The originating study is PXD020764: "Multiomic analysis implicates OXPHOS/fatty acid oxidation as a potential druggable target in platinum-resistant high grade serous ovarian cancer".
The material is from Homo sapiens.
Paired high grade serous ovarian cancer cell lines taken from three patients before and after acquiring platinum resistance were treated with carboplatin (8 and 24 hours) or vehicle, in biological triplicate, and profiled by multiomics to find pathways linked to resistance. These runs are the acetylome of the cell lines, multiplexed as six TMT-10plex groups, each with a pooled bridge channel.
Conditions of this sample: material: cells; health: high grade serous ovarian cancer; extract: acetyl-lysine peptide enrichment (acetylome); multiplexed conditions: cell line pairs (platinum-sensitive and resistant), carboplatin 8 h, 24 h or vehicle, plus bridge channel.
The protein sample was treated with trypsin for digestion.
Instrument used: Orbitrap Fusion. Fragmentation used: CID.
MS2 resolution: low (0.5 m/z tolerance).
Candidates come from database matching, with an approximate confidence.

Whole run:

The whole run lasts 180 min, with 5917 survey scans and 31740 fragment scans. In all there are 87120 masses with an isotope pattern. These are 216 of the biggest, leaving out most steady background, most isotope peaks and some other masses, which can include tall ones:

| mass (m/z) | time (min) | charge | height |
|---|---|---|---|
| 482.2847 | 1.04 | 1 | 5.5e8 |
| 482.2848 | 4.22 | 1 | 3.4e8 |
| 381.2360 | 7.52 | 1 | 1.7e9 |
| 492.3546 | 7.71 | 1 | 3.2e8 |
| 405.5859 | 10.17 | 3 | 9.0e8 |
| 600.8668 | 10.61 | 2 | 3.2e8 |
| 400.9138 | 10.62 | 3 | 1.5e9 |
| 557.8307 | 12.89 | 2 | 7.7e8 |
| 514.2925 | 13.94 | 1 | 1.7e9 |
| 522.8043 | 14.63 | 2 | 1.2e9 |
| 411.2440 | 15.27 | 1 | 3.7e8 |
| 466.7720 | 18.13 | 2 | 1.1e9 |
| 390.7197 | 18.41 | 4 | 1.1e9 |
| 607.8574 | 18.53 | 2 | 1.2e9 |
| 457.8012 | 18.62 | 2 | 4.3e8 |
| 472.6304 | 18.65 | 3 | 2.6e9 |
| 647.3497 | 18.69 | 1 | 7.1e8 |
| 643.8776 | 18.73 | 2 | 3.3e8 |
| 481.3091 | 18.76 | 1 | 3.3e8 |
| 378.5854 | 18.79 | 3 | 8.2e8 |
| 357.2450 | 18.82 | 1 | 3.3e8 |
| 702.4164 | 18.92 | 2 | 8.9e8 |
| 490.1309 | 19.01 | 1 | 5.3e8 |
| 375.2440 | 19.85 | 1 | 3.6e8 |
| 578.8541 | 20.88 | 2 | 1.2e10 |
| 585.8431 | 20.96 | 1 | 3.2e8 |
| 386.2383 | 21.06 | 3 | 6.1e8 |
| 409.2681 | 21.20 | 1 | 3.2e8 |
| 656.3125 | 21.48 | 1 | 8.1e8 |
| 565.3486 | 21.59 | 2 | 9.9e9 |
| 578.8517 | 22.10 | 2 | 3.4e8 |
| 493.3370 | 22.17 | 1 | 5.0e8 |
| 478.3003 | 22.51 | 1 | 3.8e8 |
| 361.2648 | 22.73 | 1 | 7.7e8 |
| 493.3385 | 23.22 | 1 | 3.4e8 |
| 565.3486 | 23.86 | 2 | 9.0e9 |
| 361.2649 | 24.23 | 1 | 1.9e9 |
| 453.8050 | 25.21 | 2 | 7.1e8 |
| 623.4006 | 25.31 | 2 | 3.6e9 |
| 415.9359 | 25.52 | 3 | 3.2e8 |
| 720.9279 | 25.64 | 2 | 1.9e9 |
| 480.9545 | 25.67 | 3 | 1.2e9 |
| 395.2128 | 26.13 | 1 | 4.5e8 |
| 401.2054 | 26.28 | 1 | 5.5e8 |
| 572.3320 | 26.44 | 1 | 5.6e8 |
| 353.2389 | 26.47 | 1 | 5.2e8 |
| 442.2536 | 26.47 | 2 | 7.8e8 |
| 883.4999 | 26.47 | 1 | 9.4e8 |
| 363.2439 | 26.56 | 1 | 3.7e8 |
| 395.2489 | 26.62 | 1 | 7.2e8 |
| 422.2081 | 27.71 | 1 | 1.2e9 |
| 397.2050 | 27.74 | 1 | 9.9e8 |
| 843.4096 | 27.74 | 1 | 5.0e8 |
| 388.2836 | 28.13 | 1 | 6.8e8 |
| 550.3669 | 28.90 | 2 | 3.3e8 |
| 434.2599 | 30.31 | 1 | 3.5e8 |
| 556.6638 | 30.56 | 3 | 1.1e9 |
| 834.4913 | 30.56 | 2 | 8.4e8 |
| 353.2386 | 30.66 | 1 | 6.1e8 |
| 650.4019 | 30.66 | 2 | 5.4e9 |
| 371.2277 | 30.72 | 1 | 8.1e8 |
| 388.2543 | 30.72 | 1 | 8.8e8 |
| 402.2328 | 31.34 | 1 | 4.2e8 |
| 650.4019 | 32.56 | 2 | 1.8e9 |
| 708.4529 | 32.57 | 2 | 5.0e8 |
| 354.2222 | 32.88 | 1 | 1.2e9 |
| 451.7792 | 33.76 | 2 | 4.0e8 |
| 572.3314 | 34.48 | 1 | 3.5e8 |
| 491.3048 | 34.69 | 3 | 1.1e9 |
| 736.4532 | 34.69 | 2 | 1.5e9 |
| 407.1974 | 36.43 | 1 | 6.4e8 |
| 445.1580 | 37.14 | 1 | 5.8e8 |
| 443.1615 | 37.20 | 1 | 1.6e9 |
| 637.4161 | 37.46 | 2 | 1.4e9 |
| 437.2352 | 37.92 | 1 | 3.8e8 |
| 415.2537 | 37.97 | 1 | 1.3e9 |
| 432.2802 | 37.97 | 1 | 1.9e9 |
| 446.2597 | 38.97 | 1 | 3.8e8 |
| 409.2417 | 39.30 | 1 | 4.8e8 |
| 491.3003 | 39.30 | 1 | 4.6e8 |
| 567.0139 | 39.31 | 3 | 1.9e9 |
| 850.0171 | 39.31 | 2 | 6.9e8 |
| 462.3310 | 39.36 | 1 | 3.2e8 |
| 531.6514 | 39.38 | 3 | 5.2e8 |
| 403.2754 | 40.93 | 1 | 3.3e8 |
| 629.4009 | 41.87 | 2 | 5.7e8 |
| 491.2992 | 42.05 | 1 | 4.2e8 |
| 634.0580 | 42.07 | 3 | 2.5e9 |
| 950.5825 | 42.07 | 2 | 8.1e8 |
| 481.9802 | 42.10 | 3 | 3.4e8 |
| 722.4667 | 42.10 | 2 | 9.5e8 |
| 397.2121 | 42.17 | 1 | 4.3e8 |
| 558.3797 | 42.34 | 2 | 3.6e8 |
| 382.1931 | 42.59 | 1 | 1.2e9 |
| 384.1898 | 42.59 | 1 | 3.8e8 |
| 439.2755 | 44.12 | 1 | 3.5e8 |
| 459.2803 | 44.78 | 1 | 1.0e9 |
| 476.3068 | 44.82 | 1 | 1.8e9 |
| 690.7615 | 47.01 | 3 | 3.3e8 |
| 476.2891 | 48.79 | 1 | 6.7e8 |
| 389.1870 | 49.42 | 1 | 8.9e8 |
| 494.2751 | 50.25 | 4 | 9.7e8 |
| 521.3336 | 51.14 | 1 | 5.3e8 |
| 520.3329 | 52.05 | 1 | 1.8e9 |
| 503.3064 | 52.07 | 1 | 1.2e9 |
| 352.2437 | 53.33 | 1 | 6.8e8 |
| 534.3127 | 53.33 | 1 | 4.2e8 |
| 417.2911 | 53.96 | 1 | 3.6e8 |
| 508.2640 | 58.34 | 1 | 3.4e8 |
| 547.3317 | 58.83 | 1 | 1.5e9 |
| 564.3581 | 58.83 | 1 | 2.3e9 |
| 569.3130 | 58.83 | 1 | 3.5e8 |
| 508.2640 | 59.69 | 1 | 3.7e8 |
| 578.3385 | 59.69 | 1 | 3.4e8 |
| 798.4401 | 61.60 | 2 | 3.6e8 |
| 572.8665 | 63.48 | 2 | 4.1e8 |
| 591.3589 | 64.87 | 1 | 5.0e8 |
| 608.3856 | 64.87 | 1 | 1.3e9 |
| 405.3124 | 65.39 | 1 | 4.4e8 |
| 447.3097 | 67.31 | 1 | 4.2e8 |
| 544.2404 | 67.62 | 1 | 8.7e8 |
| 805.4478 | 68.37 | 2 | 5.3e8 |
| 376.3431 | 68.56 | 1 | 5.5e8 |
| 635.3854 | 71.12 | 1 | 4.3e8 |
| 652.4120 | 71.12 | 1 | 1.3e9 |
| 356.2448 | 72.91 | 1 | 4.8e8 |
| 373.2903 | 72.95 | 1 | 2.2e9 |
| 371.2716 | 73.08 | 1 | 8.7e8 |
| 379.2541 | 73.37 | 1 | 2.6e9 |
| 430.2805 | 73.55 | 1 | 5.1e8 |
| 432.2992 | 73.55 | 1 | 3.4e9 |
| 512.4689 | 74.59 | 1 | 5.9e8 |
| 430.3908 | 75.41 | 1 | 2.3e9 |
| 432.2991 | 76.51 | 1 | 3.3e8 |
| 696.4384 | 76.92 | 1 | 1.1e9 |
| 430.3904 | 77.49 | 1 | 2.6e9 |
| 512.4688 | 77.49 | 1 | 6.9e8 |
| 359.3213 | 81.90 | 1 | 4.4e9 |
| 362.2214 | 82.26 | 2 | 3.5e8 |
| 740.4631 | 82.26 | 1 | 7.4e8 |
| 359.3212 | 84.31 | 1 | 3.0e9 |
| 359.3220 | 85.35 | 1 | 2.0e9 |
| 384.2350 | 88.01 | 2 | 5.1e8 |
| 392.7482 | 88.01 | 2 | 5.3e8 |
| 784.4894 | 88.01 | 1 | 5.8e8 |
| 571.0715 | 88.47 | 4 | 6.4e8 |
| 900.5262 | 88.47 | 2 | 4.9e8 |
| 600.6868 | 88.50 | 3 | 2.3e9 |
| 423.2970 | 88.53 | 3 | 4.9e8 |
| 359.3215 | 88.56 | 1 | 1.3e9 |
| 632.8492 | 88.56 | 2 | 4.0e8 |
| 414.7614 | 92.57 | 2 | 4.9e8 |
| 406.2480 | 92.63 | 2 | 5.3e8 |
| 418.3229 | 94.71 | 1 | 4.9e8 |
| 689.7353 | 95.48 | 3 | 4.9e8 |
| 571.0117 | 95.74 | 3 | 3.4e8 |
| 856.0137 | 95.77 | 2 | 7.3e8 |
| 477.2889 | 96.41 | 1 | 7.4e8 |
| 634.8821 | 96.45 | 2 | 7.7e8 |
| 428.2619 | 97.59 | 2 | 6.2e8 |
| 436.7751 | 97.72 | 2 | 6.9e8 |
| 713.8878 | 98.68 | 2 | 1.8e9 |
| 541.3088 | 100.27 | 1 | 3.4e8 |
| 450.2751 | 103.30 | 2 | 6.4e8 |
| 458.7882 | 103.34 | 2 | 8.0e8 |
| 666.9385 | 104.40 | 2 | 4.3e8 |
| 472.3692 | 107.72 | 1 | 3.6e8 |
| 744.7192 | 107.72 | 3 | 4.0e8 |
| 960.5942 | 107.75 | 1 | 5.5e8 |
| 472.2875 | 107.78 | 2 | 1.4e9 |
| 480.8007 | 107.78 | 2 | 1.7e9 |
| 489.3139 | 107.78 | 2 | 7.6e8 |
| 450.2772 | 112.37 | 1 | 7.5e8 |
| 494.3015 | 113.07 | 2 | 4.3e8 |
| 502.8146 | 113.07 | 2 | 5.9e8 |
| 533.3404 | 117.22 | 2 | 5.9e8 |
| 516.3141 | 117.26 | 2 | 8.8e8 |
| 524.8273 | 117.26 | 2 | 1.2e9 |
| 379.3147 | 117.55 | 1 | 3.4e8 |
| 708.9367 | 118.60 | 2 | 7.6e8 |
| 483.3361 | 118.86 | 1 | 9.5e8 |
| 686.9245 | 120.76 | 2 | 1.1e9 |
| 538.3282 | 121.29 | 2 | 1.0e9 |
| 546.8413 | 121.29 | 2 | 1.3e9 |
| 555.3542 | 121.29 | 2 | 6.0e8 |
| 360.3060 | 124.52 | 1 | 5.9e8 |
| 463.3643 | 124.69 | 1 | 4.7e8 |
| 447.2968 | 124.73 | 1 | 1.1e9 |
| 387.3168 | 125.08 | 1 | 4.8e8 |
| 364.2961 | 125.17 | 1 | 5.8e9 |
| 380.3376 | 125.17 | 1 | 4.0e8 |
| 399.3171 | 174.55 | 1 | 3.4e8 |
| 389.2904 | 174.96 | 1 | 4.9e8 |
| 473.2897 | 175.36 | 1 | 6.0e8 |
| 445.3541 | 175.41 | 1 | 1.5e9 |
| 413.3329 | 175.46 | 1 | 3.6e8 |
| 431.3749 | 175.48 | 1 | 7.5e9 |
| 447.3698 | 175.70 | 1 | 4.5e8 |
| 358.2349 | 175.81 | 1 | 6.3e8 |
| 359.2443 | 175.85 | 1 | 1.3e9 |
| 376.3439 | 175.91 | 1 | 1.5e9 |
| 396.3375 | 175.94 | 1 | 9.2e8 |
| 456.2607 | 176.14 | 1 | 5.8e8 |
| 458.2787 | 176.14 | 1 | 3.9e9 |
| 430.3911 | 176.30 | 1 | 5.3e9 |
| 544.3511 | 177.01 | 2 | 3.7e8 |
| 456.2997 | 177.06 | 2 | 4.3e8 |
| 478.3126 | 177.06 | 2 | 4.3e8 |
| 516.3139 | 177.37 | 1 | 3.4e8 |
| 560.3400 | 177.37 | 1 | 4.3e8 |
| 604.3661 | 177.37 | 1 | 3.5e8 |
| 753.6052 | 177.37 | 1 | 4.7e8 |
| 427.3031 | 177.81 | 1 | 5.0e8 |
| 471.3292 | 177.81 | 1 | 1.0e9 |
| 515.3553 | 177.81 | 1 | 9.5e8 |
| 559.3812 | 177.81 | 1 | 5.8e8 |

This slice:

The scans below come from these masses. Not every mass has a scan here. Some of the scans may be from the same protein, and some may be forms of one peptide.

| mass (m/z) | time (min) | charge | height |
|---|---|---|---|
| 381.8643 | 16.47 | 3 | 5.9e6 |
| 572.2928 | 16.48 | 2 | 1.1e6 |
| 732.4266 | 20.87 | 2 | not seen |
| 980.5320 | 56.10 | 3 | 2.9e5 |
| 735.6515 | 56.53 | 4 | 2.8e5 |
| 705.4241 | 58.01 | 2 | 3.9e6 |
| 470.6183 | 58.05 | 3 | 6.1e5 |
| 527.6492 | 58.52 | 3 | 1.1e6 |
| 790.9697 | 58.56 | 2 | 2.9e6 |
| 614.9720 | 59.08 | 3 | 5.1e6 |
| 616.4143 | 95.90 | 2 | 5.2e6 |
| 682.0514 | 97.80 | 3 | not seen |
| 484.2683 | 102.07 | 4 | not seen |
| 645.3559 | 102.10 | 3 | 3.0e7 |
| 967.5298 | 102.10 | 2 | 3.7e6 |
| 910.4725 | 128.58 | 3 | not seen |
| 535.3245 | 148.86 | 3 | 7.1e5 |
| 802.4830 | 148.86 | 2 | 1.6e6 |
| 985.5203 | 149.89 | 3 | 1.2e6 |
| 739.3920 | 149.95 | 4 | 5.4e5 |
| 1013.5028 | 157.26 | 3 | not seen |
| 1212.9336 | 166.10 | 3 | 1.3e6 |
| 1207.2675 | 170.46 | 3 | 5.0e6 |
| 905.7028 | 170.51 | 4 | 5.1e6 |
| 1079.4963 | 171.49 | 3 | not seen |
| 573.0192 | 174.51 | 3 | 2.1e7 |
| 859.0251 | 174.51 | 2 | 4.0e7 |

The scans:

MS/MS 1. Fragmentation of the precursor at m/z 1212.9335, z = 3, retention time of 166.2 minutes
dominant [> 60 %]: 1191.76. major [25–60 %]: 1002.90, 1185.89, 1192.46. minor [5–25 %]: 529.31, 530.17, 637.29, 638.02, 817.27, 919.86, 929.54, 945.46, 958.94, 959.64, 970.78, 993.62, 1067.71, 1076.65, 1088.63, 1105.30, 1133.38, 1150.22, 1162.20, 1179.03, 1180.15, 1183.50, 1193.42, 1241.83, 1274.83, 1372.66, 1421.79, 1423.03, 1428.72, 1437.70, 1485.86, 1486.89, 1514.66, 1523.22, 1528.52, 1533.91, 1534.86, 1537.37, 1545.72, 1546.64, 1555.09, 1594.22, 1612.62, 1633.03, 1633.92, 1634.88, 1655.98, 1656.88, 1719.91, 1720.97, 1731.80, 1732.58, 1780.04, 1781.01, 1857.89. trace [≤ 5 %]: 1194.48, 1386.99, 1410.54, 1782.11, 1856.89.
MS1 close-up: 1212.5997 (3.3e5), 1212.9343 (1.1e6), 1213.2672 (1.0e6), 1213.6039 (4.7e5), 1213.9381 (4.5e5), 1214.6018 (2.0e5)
Peptide: (+229.16)-LADQC(+57.02)TGLQ(+0.98)GFLVFHSFGGGTGSGFTSLLM(+15.99)ER
How sure: 65%
Not ruled out: (+229.16)-LADQC(+57.02)TGLQGFLVFHSFGGGTGSGFTSLLM(+15.99)ER selected as M+1 (prob. 10%)
Either deamidation, or the instrument picked a heavier isotope.
Protein: Tubulin alpha-1B chain (TUBA1B, P68363) (or a close relative), if the peptide is right
Fragment ions for the leading candidate: {"b_3": 529.31, "b_3 isotope": 530.17, "b_10++": 638.02, "b_15++": 959.64, "y_19++ or b_16++": 1002.90, "b_17-H2O++": 1067.71, "b_17++": 1076.65, "b_8": 1088.63, "b_18++": 1105.30, "b_20++": 1162.20, "b_10": 1274.83, "b_25++": 1386.99, "b_11": 1421.79, "y_14": 1428.72, "y_15": 1485.86, "y_15 isotope": 1486.89, "b_28-H2O++": 1528.52, "b_12": 1534.86, "b_28++": 1537.37, "y_29++": 1555.09, "b_29++": 1594.22, "y_30++": 1612.62, "y_17": 1719.91, "y_17 isotope": 1720.97, "b_31++": 1731.80, "b_14": 1781.01, "b_14 isotope": 1782.11, "y_18": 1856.89}

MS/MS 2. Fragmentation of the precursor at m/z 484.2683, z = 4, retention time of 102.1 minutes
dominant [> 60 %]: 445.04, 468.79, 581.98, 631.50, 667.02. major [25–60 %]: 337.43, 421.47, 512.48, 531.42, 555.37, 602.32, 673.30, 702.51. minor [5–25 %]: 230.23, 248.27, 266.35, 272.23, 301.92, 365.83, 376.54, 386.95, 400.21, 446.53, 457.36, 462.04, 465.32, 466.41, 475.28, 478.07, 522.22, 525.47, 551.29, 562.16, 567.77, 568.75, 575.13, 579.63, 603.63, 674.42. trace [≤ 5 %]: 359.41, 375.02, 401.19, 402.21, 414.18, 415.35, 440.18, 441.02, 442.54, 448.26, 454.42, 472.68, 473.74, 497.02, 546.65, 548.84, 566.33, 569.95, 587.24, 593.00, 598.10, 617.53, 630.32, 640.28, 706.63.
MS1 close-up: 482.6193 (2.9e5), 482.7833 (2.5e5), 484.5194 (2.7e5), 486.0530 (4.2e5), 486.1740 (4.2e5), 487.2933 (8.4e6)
Peptide: (+229.16)-SHYVLYGLVAAMQPR
How sure: 99%
Protein: 26S proteasome non-ATPase regulatory subunit 2 (PSMD2, Q13200)
Fragment ions: {"y_4++": 266.35, "y_2": 272.23, "y_5++": 301.92, "y_6++": 337.43, "y_7++": 386.95, "y_3": 400.21, "y_3 isotope": 401.19, "b_2": 454.42, "b_7++": 525.47, "y_4": 531.42, "b_8++": 581.98, "y_5": 602.32, "b_9++": 631.50, "b_10++": 667.02, "y_6": 673.30, "y_6 isotope": 674.42, "b_11++": 702.51}

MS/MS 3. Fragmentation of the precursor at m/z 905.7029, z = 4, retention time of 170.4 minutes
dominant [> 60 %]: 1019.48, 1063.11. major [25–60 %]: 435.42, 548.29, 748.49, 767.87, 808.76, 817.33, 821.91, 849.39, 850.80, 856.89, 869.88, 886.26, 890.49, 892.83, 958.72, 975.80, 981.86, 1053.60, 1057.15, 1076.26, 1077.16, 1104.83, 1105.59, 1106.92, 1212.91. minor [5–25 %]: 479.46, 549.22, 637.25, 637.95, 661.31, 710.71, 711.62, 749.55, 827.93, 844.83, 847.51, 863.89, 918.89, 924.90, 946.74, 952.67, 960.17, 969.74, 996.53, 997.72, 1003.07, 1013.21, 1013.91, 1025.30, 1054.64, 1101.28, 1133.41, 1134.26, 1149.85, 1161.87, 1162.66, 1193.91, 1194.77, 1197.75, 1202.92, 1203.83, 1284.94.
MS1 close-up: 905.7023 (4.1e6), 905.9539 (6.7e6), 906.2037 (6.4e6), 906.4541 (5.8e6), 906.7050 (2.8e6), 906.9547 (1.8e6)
Peptide: (+229.16)-LADQC(+57.02)TGLQGFLVFHSFGGGTGSGFTSLLMER
How sure: 99%
Protein: Tubulin alpha-1B chain (TUBA1B, P68363) (or a close relative)
Fragment ions: {"y_3": 435.42, "y_4": 548.29, "y_4 isotope": 549.22, "y_5": 661.31, "y_6": 748.49, "y_6 isotope": 749.55, "y_16++": 808.76, "b_5": 817.33, "y_7": 849.39, "y_8": 996.53, "y_8 isotope": 997.72, "y_9": 1053.60, "y_9 isotope": 1054.64, "b_17++": 1076.26, "b_18++": 1104.83, "b_19++": 1133.41, "b_20++": 1161.87, "y_11": 1197.75, "y_23++": 1202.92}

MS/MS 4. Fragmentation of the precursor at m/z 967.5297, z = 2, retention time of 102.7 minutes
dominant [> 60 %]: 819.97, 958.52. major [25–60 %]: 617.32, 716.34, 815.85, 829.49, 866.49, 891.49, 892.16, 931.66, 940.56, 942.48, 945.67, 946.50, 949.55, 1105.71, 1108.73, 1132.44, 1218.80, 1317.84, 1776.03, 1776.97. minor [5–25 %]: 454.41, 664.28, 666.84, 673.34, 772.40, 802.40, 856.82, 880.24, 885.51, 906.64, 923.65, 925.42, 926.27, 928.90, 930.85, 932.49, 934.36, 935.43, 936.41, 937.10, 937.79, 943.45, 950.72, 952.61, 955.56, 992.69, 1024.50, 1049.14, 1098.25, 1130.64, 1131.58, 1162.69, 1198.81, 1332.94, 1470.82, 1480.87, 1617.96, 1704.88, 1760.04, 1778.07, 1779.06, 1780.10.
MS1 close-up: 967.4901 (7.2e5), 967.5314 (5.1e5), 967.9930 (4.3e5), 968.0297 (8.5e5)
Peptide: (+229.16)-SHYVLYGLVAAMQPR
How sure: 99%
Protein: 26S proteasome non-ATPase regulatory subunit 2 (PSMD2, Q13200)
Fragment ions: {"b_2": 454.41, "b_3": 617.32, "y_6": 673.34, "b_4": 716.34, "y_7": 772.40, "b_5": 829.49, "y_8": 885.51, "y_9": 942.48, "y_9 isotope": 943.45, "precursor-H2O++": 958.52, "b_6": 992.69, "y_10": 1105.71, "b_8": 1162.69, "y_11": 1218.80, "y_12": 1317.84, "b_10": 1332.94, "y_13": 1480.87, "y_14": 1617.96, "b_14": 1760.04}

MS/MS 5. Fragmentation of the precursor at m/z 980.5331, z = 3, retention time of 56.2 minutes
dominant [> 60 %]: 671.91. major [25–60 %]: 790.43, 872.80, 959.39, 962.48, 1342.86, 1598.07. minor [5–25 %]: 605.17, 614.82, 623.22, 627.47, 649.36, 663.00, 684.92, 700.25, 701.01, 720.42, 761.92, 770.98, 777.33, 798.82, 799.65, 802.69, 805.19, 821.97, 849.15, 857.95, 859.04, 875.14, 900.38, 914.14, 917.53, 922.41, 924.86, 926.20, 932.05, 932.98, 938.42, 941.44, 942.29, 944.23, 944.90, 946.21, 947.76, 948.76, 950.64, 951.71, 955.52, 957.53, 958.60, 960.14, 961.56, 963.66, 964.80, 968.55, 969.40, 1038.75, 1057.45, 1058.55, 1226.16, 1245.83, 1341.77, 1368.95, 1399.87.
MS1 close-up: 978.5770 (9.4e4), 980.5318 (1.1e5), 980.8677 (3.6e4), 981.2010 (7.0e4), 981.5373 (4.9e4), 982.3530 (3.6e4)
Peptide: (+229.16)-VLGQSSSK(+42.01)PAAAATGPPPGNTSSTQK(+229.16)
How sure: 90%
Protein: Activity-dependent neuroprotector homeobox protein (ADNP, Q9H2P0)
Fragment ions: {"b_4": 627.47, "y_11++": 671.91, "b_12++ or y_19+++": 684.92, "b_13++": 720.42, "b_14++": 770.98, "b_15-H2O++": 790.43, "b_15++": 799.65, "y_15++": 821.97, "y_18++": 941.44, "b_8": 1058.55, "y_10": 1245.83, "y_11": 1342.86, "b_12": 1368.95, "y_12": 1399.87, "b_15": 1598.07}

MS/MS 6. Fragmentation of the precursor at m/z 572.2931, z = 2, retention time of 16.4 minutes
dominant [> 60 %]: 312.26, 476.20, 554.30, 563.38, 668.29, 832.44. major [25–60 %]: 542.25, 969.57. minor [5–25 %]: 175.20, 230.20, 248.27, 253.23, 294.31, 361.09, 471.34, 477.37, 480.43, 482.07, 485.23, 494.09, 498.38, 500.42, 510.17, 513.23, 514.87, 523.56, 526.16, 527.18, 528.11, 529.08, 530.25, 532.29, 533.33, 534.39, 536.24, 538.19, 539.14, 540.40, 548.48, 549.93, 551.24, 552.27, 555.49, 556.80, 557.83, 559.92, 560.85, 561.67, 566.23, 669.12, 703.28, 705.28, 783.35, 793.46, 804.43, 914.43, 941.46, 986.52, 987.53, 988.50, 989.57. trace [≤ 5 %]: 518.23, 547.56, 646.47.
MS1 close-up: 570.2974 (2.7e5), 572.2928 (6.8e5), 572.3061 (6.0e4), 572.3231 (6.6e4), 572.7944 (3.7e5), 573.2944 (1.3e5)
Peptide: (+229.16)-MDK(+42.01)GEHR
How sure: 99%
Protein: RNA-binding protein EWS (EWSR1, Q01844)
Fragment ions: {"y_1": 175.20, "y_2-H2O": 294.31, "y_2": 312.26, "b_1": 361.09, "b_2": 476.20, "b_2 isotope": 477.37, "y_4": 498.38, "precursor-H2O++": 563.38, "b_3": 646.47, "y_5": 668.29, "y_5 isotope": 669.12, "b_4": 703.28, "y_6": 783.35, "a_5": 804.43, "b_5": 832.44, "b_6": 969.57}

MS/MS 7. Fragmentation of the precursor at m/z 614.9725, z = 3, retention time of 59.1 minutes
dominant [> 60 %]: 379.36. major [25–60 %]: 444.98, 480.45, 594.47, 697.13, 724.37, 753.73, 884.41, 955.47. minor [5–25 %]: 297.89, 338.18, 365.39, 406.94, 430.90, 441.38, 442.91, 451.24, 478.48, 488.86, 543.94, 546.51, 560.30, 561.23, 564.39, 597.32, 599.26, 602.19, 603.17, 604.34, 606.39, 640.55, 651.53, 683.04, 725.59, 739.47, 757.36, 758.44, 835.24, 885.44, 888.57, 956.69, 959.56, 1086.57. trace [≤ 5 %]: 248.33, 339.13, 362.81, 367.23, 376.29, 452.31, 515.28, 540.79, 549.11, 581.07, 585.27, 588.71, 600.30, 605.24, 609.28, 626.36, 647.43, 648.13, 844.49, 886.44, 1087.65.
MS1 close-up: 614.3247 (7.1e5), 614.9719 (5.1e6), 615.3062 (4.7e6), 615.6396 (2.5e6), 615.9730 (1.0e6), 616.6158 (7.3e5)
Peptide: (+229.16)-HGK(+42.01)YMAC(+57.02)C(+57.02)LLYR
How sure: 99%
Protein: Tubulin alpha-1B chain (TUBA1B, P68363) (or a close relative)
Fragment ions: {"b_3++": 297.89, "y_2": 338.18, "y_5++": 362.81, "b_1": 367.23, "b_4++": 379.36, "y_6++": 442.91, "b_5++": 444.98, "y_3": 451.24, "y_3 isotope": 452.31, "y_7++": 478.48, "b_6++": 480.45, "y_8++": 543.94, "b_7++": 560.30, "y_4": 564.39, "b_3": 594.47, "b_8++": 640.55, "b_9++": 697.13, "y_5": 724.37, "b_10++": 753.73, "b_4": 757.36, "b_4 isotope": 758.44, "b_11++": 835.24, "y_6": 884.41, "y_6 isotope": 885.44, "b_5": 888.57, "y_7": 955.47, "b_6": 959.56, "y_8": 1086.57, "y_8 isotope": 1087.65}

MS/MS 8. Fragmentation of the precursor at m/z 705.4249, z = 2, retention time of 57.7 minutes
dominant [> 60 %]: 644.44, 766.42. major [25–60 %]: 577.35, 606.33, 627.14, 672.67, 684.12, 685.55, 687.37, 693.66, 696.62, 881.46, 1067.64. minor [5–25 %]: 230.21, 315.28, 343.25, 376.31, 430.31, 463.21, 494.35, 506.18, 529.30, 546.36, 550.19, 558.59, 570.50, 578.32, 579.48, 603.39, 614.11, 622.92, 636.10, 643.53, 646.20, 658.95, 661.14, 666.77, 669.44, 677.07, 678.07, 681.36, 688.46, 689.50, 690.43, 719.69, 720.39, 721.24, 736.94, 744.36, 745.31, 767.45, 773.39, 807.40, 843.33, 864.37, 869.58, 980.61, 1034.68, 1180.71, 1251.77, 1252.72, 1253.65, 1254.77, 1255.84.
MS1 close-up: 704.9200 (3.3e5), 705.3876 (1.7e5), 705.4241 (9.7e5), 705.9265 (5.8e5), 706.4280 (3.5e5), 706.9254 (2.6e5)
Peptide: (+229.16)-LSVDYGK(+42.01)K(+229.16)
How sure: 99%
Protein: Tubulin alpha-1B chain (TUBA1B, P68363) (or a close relative)
Fragment ions: {"a_1": 315.28, "b_1": 343.25, "y_1": 376.31, "b_2": 430.31, "b_3": 529.30, "y_2": 546.36, "y_3": 603.39, "b_4": 644.44, "precursor-H2O++": 696.62, "y_4": 766.42, "y_4 isotope": 767.45, "b_5": 807.40, "y_5": 881.46, "y_6": 980.61, "b_7": 1034.68, "y_7": 1067.64}

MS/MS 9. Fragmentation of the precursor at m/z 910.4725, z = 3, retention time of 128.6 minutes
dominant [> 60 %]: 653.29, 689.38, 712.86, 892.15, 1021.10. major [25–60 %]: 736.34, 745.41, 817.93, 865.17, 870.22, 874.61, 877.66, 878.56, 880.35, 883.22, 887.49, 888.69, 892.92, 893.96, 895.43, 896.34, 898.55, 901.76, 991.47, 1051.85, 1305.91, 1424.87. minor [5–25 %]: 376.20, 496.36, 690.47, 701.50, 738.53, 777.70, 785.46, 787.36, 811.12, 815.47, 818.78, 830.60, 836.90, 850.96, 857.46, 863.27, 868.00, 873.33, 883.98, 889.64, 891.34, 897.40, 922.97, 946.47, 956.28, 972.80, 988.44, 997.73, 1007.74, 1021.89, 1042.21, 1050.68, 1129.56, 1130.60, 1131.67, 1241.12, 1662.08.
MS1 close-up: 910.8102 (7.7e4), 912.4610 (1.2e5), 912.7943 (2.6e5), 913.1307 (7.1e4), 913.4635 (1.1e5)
Peptide: (+229.16)-DSITVFVSNLPYSMQEPDTK(+229.16)
How sure: 90%
Protein: Spliceosome associated factor 3, U4/U6 recycling protein (SART3, Q15020)
Fragment ions: {"y_1": 376.20, "b_10++": 653.29, "y_4": 689.38, "y_4 isotope": 690.47, "y_10++": 712.86, "b_5": 745.41, "y_13++": 870.22, "b_6-H2O": 874.61, "y_6": 946.47, "b_15++": 956.28, "b_7": 991.47, "b_16++": 1021.10, "a_8": 1050.68, "b_10": 1305.91, "y_10": 1424.87}

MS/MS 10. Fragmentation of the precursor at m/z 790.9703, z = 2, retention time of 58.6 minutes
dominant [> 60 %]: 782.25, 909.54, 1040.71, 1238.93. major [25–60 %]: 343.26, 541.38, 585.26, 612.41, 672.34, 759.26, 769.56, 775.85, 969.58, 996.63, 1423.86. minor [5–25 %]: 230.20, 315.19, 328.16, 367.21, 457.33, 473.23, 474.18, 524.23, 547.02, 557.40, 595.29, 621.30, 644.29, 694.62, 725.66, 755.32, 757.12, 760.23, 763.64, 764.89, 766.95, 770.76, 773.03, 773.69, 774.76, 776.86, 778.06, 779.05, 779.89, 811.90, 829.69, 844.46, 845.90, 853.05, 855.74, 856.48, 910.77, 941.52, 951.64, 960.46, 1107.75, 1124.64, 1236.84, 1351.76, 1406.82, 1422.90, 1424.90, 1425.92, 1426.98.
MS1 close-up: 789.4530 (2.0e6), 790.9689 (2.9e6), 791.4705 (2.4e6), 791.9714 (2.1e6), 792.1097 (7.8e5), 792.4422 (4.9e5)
Peptide: (+229.16)-LNQSPSLAPVK(+42.01)R
How sure: 99%
Protein: Activity-dependent neuroprotector homeobox protein (ADNP, Q9H2P0)
Fragment ions: {"a_1": 315.19, "b_1": 343.26, "b_2": 457.33, "y_4": 541.38, "a_3": 557.40, "b_3": 585.26, "y_5-NH3": 595.29, "y_5": 612.41, "b_4": 672.34, "y_6": 725.66, "b_5": 769.56, "b_5 isotope": 770.76, "precursor-H2O++": 782.25, "b_6": 856.48, "y_8": 909.54, "a_7": 941.52, "b_7-H2O": 951.64, "b_7": 969.58, "y_9": 996.63, "b_8": 1040.71, "y_10": 1124.64, "b_10": 1236.84, "y_11": 1238.93, "b_11": 1406.82}

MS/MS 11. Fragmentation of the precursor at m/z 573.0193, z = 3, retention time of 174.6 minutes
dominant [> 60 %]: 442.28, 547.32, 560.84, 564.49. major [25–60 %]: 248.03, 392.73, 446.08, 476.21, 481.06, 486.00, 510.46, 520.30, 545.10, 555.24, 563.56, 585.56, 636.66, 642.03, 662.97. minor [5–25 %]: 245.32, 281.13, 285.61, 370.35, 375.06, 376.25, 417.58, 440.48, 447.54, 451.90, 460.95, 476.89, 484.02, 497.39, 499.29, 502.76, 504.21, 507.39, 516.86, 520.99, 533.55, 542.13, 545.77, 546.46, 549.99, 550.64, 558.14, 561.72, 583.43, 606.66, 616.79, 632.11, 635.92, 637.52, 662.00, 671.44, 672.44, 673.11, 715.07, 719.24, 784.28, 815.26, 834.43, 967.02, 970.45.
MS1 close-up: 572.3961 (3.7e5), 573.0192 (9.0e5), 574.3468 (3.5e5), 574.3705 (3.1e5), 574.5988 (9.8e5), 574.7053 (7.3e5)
Peptide: (+229.16)-LISQIVSSITASLR
How sure: 90%
Protein: Tubulin alpha-1B chain (TUBA1B, P68363) (or a close relative)
Fragment ions: {"y_3": 375.06, "y_4": 446.08, "b_7++": 486.00, "b_8-H2O++": 520.30, "y_5": 547.32, "b_10++": 636.66, "b_11-H2O++": 662.97, "b_4": 671.44, "b_4 isotope": 672.44, "y_8": 834.43, "b_7": 970.45}

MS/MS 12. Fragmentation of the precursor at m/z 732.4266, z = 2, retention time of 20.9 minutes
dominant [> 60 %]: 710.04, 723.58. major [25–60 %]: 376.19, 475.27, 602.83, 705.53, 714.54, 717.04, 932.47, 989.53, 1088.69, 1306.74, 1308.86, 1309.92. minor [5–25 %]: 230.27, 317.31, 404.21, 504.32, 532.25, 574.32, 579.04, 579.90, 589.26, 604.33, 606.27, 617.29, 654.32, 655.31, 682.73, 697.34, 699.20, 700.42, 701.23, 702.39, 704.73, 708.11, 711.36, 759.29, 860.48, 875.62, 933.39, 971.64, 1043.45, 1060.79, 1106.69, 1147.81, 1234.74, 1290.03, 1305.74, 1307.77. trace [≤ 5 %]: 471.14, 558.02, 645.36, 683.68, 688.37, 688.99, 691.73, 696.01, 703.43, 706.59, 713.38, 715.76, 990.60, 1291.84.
Peptide: (+229.16)-SSQGK(+42.01)TEVK(+229.16)
How sure: 99%
Protein: RNA-binding protein 33 (RBM33, Q96EV2)
Fragment ions: {"b_1": 317.31, "y_1 or a_2": 376.19, "b_2": 404.21, "y_2": 475.27, "a_3": 504.32, "b_3": 532.25, "y_8++": 574.32, "b_4": 589.26, "y_3": 604.33, "y_4-NH3": 688.37, "y_4": 705.53, "y_4 isotope": 706.59, "precursor-H2O++": 723.58, "b_5": 759.29, "b_6": 860.48, "y_5": 875.62, "y_6": 932.47, "y_6 isotope": 933.39, "b_7": 989.53, "b_7 isotope": 990.60, "y_8": 1147.81}

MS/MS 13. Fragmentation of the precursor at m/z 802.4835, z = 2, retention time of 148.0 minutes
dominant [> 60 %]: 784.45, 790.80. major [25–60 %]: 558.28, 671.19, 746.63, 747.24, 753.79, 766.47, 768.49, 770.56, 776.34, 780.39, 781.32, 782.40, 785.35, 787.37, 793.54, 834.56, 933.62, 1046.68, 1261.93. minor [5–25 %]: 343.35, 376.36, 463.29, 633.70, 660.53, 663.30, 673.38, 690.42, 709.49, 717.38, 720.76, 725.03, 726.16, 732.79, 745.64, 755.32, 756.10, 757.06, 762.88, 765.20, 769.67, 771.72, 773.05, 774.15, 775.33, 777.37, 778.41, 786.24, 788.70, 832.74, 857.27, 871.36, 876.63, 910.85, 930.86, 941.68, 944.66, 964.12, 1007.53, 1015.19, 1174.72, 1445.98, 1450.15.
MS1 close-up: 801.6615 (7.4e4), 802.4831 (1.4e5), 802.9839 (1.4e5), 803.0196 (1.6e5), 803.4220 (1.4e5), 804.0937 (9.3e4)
Peptide: (+229.16)-ISQIVSSITASLR
How sure: 99%
Protein: Tubulin alpha-1B chain (TUBA1B, P68363) (or a close relative)
Fragment ions: {"b_1": 343.35, "b_3": 558.28, "y_6": 660.53, "b_4": 671.19, "y_7": 747.24, "b_5": 770.56, "b_5 isotope": 771.72, "precursor-H2O++": 793.54, "y_8": 834.56, "y_9": 933.62, "b_7": 944.66, "y_10": 1046.68, "y_11": 1174.72, "y_12": 1261.93}

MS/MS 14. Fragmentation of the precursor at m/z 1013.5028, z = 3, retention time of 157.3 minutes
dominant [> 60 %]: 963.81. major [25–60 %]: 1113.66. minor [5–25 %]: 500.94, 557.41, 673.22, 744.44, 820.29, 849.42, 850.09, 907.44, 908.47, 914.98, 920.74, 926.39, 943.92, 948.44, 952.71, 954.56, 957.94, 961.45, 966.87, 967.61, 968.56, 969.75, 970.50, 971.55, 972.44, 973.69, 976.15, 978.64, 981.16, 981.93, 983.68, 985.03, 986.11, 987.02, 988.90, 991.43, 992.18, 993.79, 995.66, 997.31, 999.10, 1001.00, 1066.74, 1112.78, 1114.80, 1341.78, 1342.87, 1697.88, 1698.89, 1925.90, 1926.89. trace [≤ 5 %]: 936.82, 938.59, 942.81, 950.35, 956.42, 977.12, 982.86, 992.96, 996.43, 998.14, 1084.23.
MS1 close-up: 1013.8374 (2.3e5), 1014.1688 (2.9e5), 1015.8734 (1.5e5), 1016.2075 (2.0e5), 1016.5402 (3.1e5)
Peptide: (+229.16)-AVSTGVQAGIPMPC(+57.02)FTTALSFYDGYR
How sure: 90%
Protein: 6-phosphogluconate dehydrogenase, decarboxylating (PGD, P52209)
Fragment ions: {"b_9++": 500.94, "b_10++": 557.41, "y_5": 673.22, "b_6": 744.44, "y_6": 820.29, "y_14++": 849.42, "y_7": 907.44, "y_7 isotope": 908.47, "y_16-H2O++": 954.56, "y_16++": 963.81, "b_18-H2O++": 1001.00, "b_19++": 1066.74, "y_19++": 1084.23, "b_10": 1113.66, "b_10 isotope": 1114.80, "b_12": 1341.78, "b_12 isotope": 1342.87, "y_14": 1697.88, "y_14 isotope": 1698.89, "y_16": 1925.90, "y_16 isotope": 1926.89}

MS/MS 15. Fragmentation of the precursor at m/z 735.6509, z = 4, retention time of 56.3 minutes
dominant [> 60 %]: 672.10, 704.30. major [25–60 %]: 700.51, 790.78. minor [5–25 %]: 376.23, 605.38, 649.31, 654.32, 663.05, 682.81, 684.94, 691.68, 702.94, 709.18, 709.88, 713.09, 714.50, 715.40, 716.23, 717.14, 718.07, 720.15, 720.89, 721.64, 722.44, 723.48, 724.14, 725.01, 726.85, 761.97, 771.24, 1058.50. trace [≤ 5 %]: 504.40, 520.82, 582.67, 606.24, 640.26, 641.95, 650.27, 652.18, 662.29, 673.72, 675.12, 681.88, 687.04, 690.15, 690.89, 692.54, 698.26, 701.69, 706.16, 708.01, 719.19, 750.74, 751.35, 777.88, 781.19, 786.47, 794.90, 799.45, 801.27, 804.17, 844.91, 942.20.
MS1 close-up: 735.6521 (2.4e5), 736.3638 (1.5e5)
The same neutral mass as scan 5, at another charge and at about the same time. The peaks in common include scan 5's b_8, b_13++, b_14++, b_15++ and y_11++.
Peptide: (+229.16)-VLGQSSSK(+42.01)PAAAATGPPPGNTSSTQK(+229.16)
How sure: 90%
Protein: Activity-dependent neuroprotector homeobox protein (ADNP, Q9H2P0)
Fragment ions: {"y_1": 376.23, "y_2": 504.40, "y_3": 605.38, "b_11++": 649.31, "y_11++": 672.10, "b_12++ or y_19+++": 684.94, "y_12++": 700.51, "b_5": 714.50, "b_5 isotope": 715.40, "b_13++": 720.89, "b_14-H2O++": 761.97, "b_14++": 771.24, "y_14++": 786.47, "b_15++": 799.45, "b_8": 1058.50}

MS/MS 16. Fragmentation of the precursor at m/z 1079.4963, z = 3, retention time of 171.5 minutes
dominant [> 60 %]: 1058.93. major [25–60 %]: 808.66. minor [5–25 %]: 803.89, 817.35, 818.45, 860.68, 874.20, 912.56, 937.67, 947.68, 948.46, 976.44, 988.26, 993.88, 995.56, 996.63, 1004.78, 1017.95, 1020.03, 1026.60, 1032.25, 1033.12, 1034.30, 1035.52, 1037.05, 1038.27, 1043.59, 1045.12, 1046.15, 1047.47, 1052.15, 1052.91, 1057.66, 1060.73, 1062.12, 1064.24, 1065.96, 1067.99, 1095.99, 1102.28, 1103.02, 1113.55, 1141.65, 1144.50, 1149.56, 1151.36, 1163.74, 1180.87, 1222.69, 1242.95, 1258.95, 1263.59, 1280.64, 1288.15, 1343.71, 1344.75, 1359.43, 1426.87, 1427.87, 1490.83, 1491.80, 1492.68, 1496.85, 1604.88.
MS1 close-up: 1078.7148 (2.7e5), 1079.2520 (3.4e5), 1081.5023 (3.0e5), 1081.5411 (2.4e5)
Peptide: (+229.16)-EGSGGGGGMDDIFSHIFGGGLFGFM(+15.99)GNQSR
How sure: 90%
Protein: DnaJ homolog subfamily A member 2 (DNAJA2, O60884)
Fragment ions: {"b_15-H2O++": 808.66, "b_15++ or y_22+++": 817.35, "b_16++ or y_25+++": 874.20, "y_8": 912.56, "b_17++": 947.68, "b_18++": 976.44, "y_18++": 988.26, "b_19-H2O++": 995.56, "b_19++": 1004.78, "b_20++": 1033.12, "y_20++": 1102.28, "b_11": 1149.56, "y_13": 1343.71, "y_13 isotope": 1344.75, "y_14": 1490.83, "y_14 isotope": 1491.80, "b_14": 1496.85}

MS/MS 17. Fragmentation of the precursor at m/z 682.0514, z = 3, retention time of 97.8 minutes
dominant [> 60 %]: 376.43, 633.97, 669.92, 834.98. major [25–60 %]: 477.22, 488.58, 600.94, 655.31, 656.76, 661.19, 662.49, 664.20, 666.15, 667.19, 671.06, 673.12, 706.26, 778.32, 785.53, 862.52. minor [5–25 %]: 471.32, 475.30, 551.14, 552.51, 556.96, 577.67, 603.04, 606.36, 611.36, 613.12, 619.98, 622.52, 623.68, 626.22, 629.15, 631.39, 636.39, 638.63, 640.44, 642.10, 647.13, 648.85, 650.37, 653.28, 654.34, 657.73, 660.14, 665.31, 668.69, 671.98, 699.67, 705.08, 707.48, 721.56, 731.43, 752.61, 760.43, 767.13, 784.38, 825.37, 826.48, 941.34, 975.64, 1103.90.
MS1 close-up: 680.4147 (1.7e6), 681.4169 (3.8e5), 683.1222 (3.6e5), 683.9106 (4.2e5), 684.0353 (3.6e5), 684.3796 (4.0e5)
Peptide: (+229.16)-SLGVLYLQYGDETK(+229.16)
How sure: 99%
Protein: Sickle tail protein homolog (KIAA1217, Q5T5P2)
Fragment ions: {"y_1": 376.43, "y_2": 477.22, "b_7++": 488.58, "b_8++": 552.51, "y_3": 606.36, "b_9++": 633.97, "b_10++": 662.49, "y_9++": 673.12, "b_5": 699.67, "y_5-H2O": 760.43, "y_5": 778.32, "b_12++": 784.38, "b_13++": 834.98, "b_6": 862.52, "y_6": 941.34, "b_7": 975.64}

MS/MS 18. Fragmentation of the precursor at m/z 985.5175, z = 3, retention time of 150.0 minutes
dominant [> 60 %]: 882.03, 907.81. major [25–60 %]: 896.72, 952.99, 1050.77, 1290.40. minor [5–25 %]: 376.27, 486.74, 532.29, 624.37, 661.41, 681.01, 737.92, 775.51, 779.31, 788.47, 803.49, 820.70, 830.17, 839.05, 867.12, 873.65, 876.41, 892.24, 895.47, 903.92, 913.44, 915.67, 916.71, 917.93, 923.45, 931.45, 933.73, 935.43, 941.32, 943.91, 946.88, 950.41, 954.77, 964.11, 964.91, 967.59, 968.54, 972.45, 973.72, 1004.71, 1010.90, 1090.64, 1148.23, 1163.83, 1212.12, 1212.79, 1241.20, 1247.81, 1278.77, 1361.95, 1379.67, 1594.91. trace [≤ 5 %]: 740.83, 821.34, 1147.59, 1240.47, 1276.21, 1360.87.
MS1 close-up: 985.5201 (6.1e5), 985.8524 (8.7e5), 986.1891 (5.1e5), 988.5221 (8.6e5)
Peptide: (+229.16)-VFHFLVFQLNTTDLDC(+57.02)NEGVK(+229.16)
How sure: 99%
Protein: Large ribosomal subunit protein mL37 (MRPL37, Q9BZE1)
Fragment ions: {"y_1": 376.27, "b_6++": 486.74, "y_3": 532.29, "b_8++": 624.37, "y_4": 661.41, "b_9++": 681.01, "b_10++": 737.92, "y_11++": 740.83, "y_5": 775.51, "b_11++": 788.47, "b_12-H2O++": 830.17, "b_12++": 839.05, "b_5": 873.65, "b_13++": 896.72, "y_6": 935.43, "b_14++": 952.99, "b_6": 972.45, "b_15++": 1010.90, "b_16++": 1090.64, "b_17++": 1147.59, "y_8": 1163.83, "b_18++": 1212.12, "b_8": 1247.81, "y_9": 1278.77, "b_20++": 1290.40, "b_9": 1360.87, "y_10": 1379.67, "y_12": 1594.91}

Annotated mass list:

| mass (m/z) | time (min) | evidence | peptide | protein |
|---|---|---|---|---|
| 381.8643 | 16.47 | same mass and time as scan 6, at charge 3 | (+229.16)-MDK(+42.01)GEHR | EWSR1 |
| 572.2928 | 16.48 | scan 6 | (+229.16)-MDK(+42.01)GEHR | EWSR1 |
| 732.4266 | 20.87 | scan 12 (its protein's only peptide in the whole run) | (+229.16)-SSQGK(+42.01)TEVK(+229.16) | RBM33 (rests on one peptide) |
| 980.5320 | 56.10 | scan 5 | (+229.16)-VLGQSSSK(+42.01)PAAAATGPPPGNTSSTQK(+229.16) | ADNP |
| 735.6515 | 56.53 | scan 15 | (+229.16)-VLGQSSSK(+42.01)PAAAATGPPPGNTSSTQK(+229.16) | ADNP |
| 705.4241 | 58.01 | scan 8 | (+229.16)-LSVDYGK(+42.01)K(+229.16) | TUBA1B (or a close relative) |
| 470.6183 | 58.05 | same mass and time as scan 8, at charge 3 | (+229.16)-LSVDYGK(+42.01)K(+229.16) | TUBA1B (or a close relative) |
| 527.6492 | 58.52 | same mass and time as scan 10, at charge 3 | (+229.16)-LNQSPSLAPVK(+42.01)R | ADNP |
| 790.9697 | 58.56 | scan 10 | (+229.16)-LNQSPSLAPVK(+42.01)R | ADNP |
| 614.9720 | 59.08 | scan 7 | (+229.16)-HGK(+42.01)YMAC(+57.02)C(+57.02)LLYR | TUBA1B (or a close relative) |
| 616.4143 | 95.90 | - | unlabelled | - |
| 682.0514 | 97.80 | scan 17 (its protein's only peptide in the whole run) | (+229.16)-SLGVLYLQYGDETK(+229.16) | KIAA1217 (rests on one peptide) |
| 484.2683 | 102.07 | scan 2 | (+229.16)-SHYVLYGLVAAMQPR | PSMD2 |
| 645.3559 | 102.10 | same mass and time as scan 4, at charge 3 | (+229.16)-SHYVLYGLVAAMQPR | PSMD2 |
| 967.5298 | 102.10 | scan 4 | (+229.16)-SHYVLYGLVAAMQPR | PSMD2 |
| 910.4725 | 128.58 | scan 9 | (+229.16)-DSITVFVSNLPYSMQEPDTK(+229.16) | SART3 |
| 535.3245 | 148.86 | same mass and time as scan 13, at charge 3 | (+229.16)-ISQIVSSITASLR | TUBA1B (or a close relative) |
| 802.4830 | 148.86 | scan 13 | (+229.16)-ISQIVSSITASLR | TUBA1B (or a close relative) |
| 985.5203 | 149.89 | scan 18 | (+229.16)-VFHFLVFQLNTTDLDC(+57.02)NEGVK(+229.16) | MRPL37 |
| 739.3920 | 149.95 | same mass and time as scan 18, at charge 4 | (+229.16)-VFHFLVFQLNTTDLDC(+57.02)NEGVK(+229.16) | MRPL37 |
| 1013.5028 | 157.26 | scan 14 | (+229.16)-AVSTGVQAGIPMPC(+57.02)FTTALSFYDGYR | PGD |
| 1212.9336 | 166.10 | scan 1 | (+229.16)-LADQC(+57.02)TGLQ(+0.98)GFLVFHSFGGGTGSGFTSLLM(+15.99)ER (uncertain) | TUBA1B (or a close relative), if the peptide is right |
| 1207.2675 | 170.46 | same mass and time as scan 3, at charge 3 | (+229.16)-LADQC(+57.02)TGLQGFLVFHSFGGGTGSGFTSLLMER | TUBA1B (or a close relative) |
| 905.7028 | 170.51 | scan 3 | (+229.16)-LADQC(+57.02)TGLQGFLVFHSFGGGTGSGFTSLLMER | TUBA1B (or a close relative) |
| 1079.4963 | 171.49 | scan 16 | (+229.16)-EGSGGGGGMDDIFSHIFGGGLFGFM(+15.99)GNQSR | DNAJA2 |
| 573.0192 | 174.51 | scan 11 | (+229.16)-LISQIVSSITASLR | TUBA1B (or a close relative) |
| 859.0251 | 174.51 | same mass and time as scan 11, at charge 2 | (+229.16)-LISQIVSSITASLR | TUBA1B (or a close relative) |

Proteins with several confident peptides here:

- Scans 3, 7, 8, 11 and 13: 5 peptides of Tubulin alpha-1B chain (TUBA1B, P68363). These scans cover residues 125-164, 230-243 and 309-320 of its 451 residues. Each could also come from a close relative. Scan 1 may belong here too.
- Scans 5, 10 and 15: 2 peptides of Activity-dependent neuroprotector homeobox protein (ADNP, Q9H2P0). These scans cover residues 420-445 and 706-717 of its 1102 residues.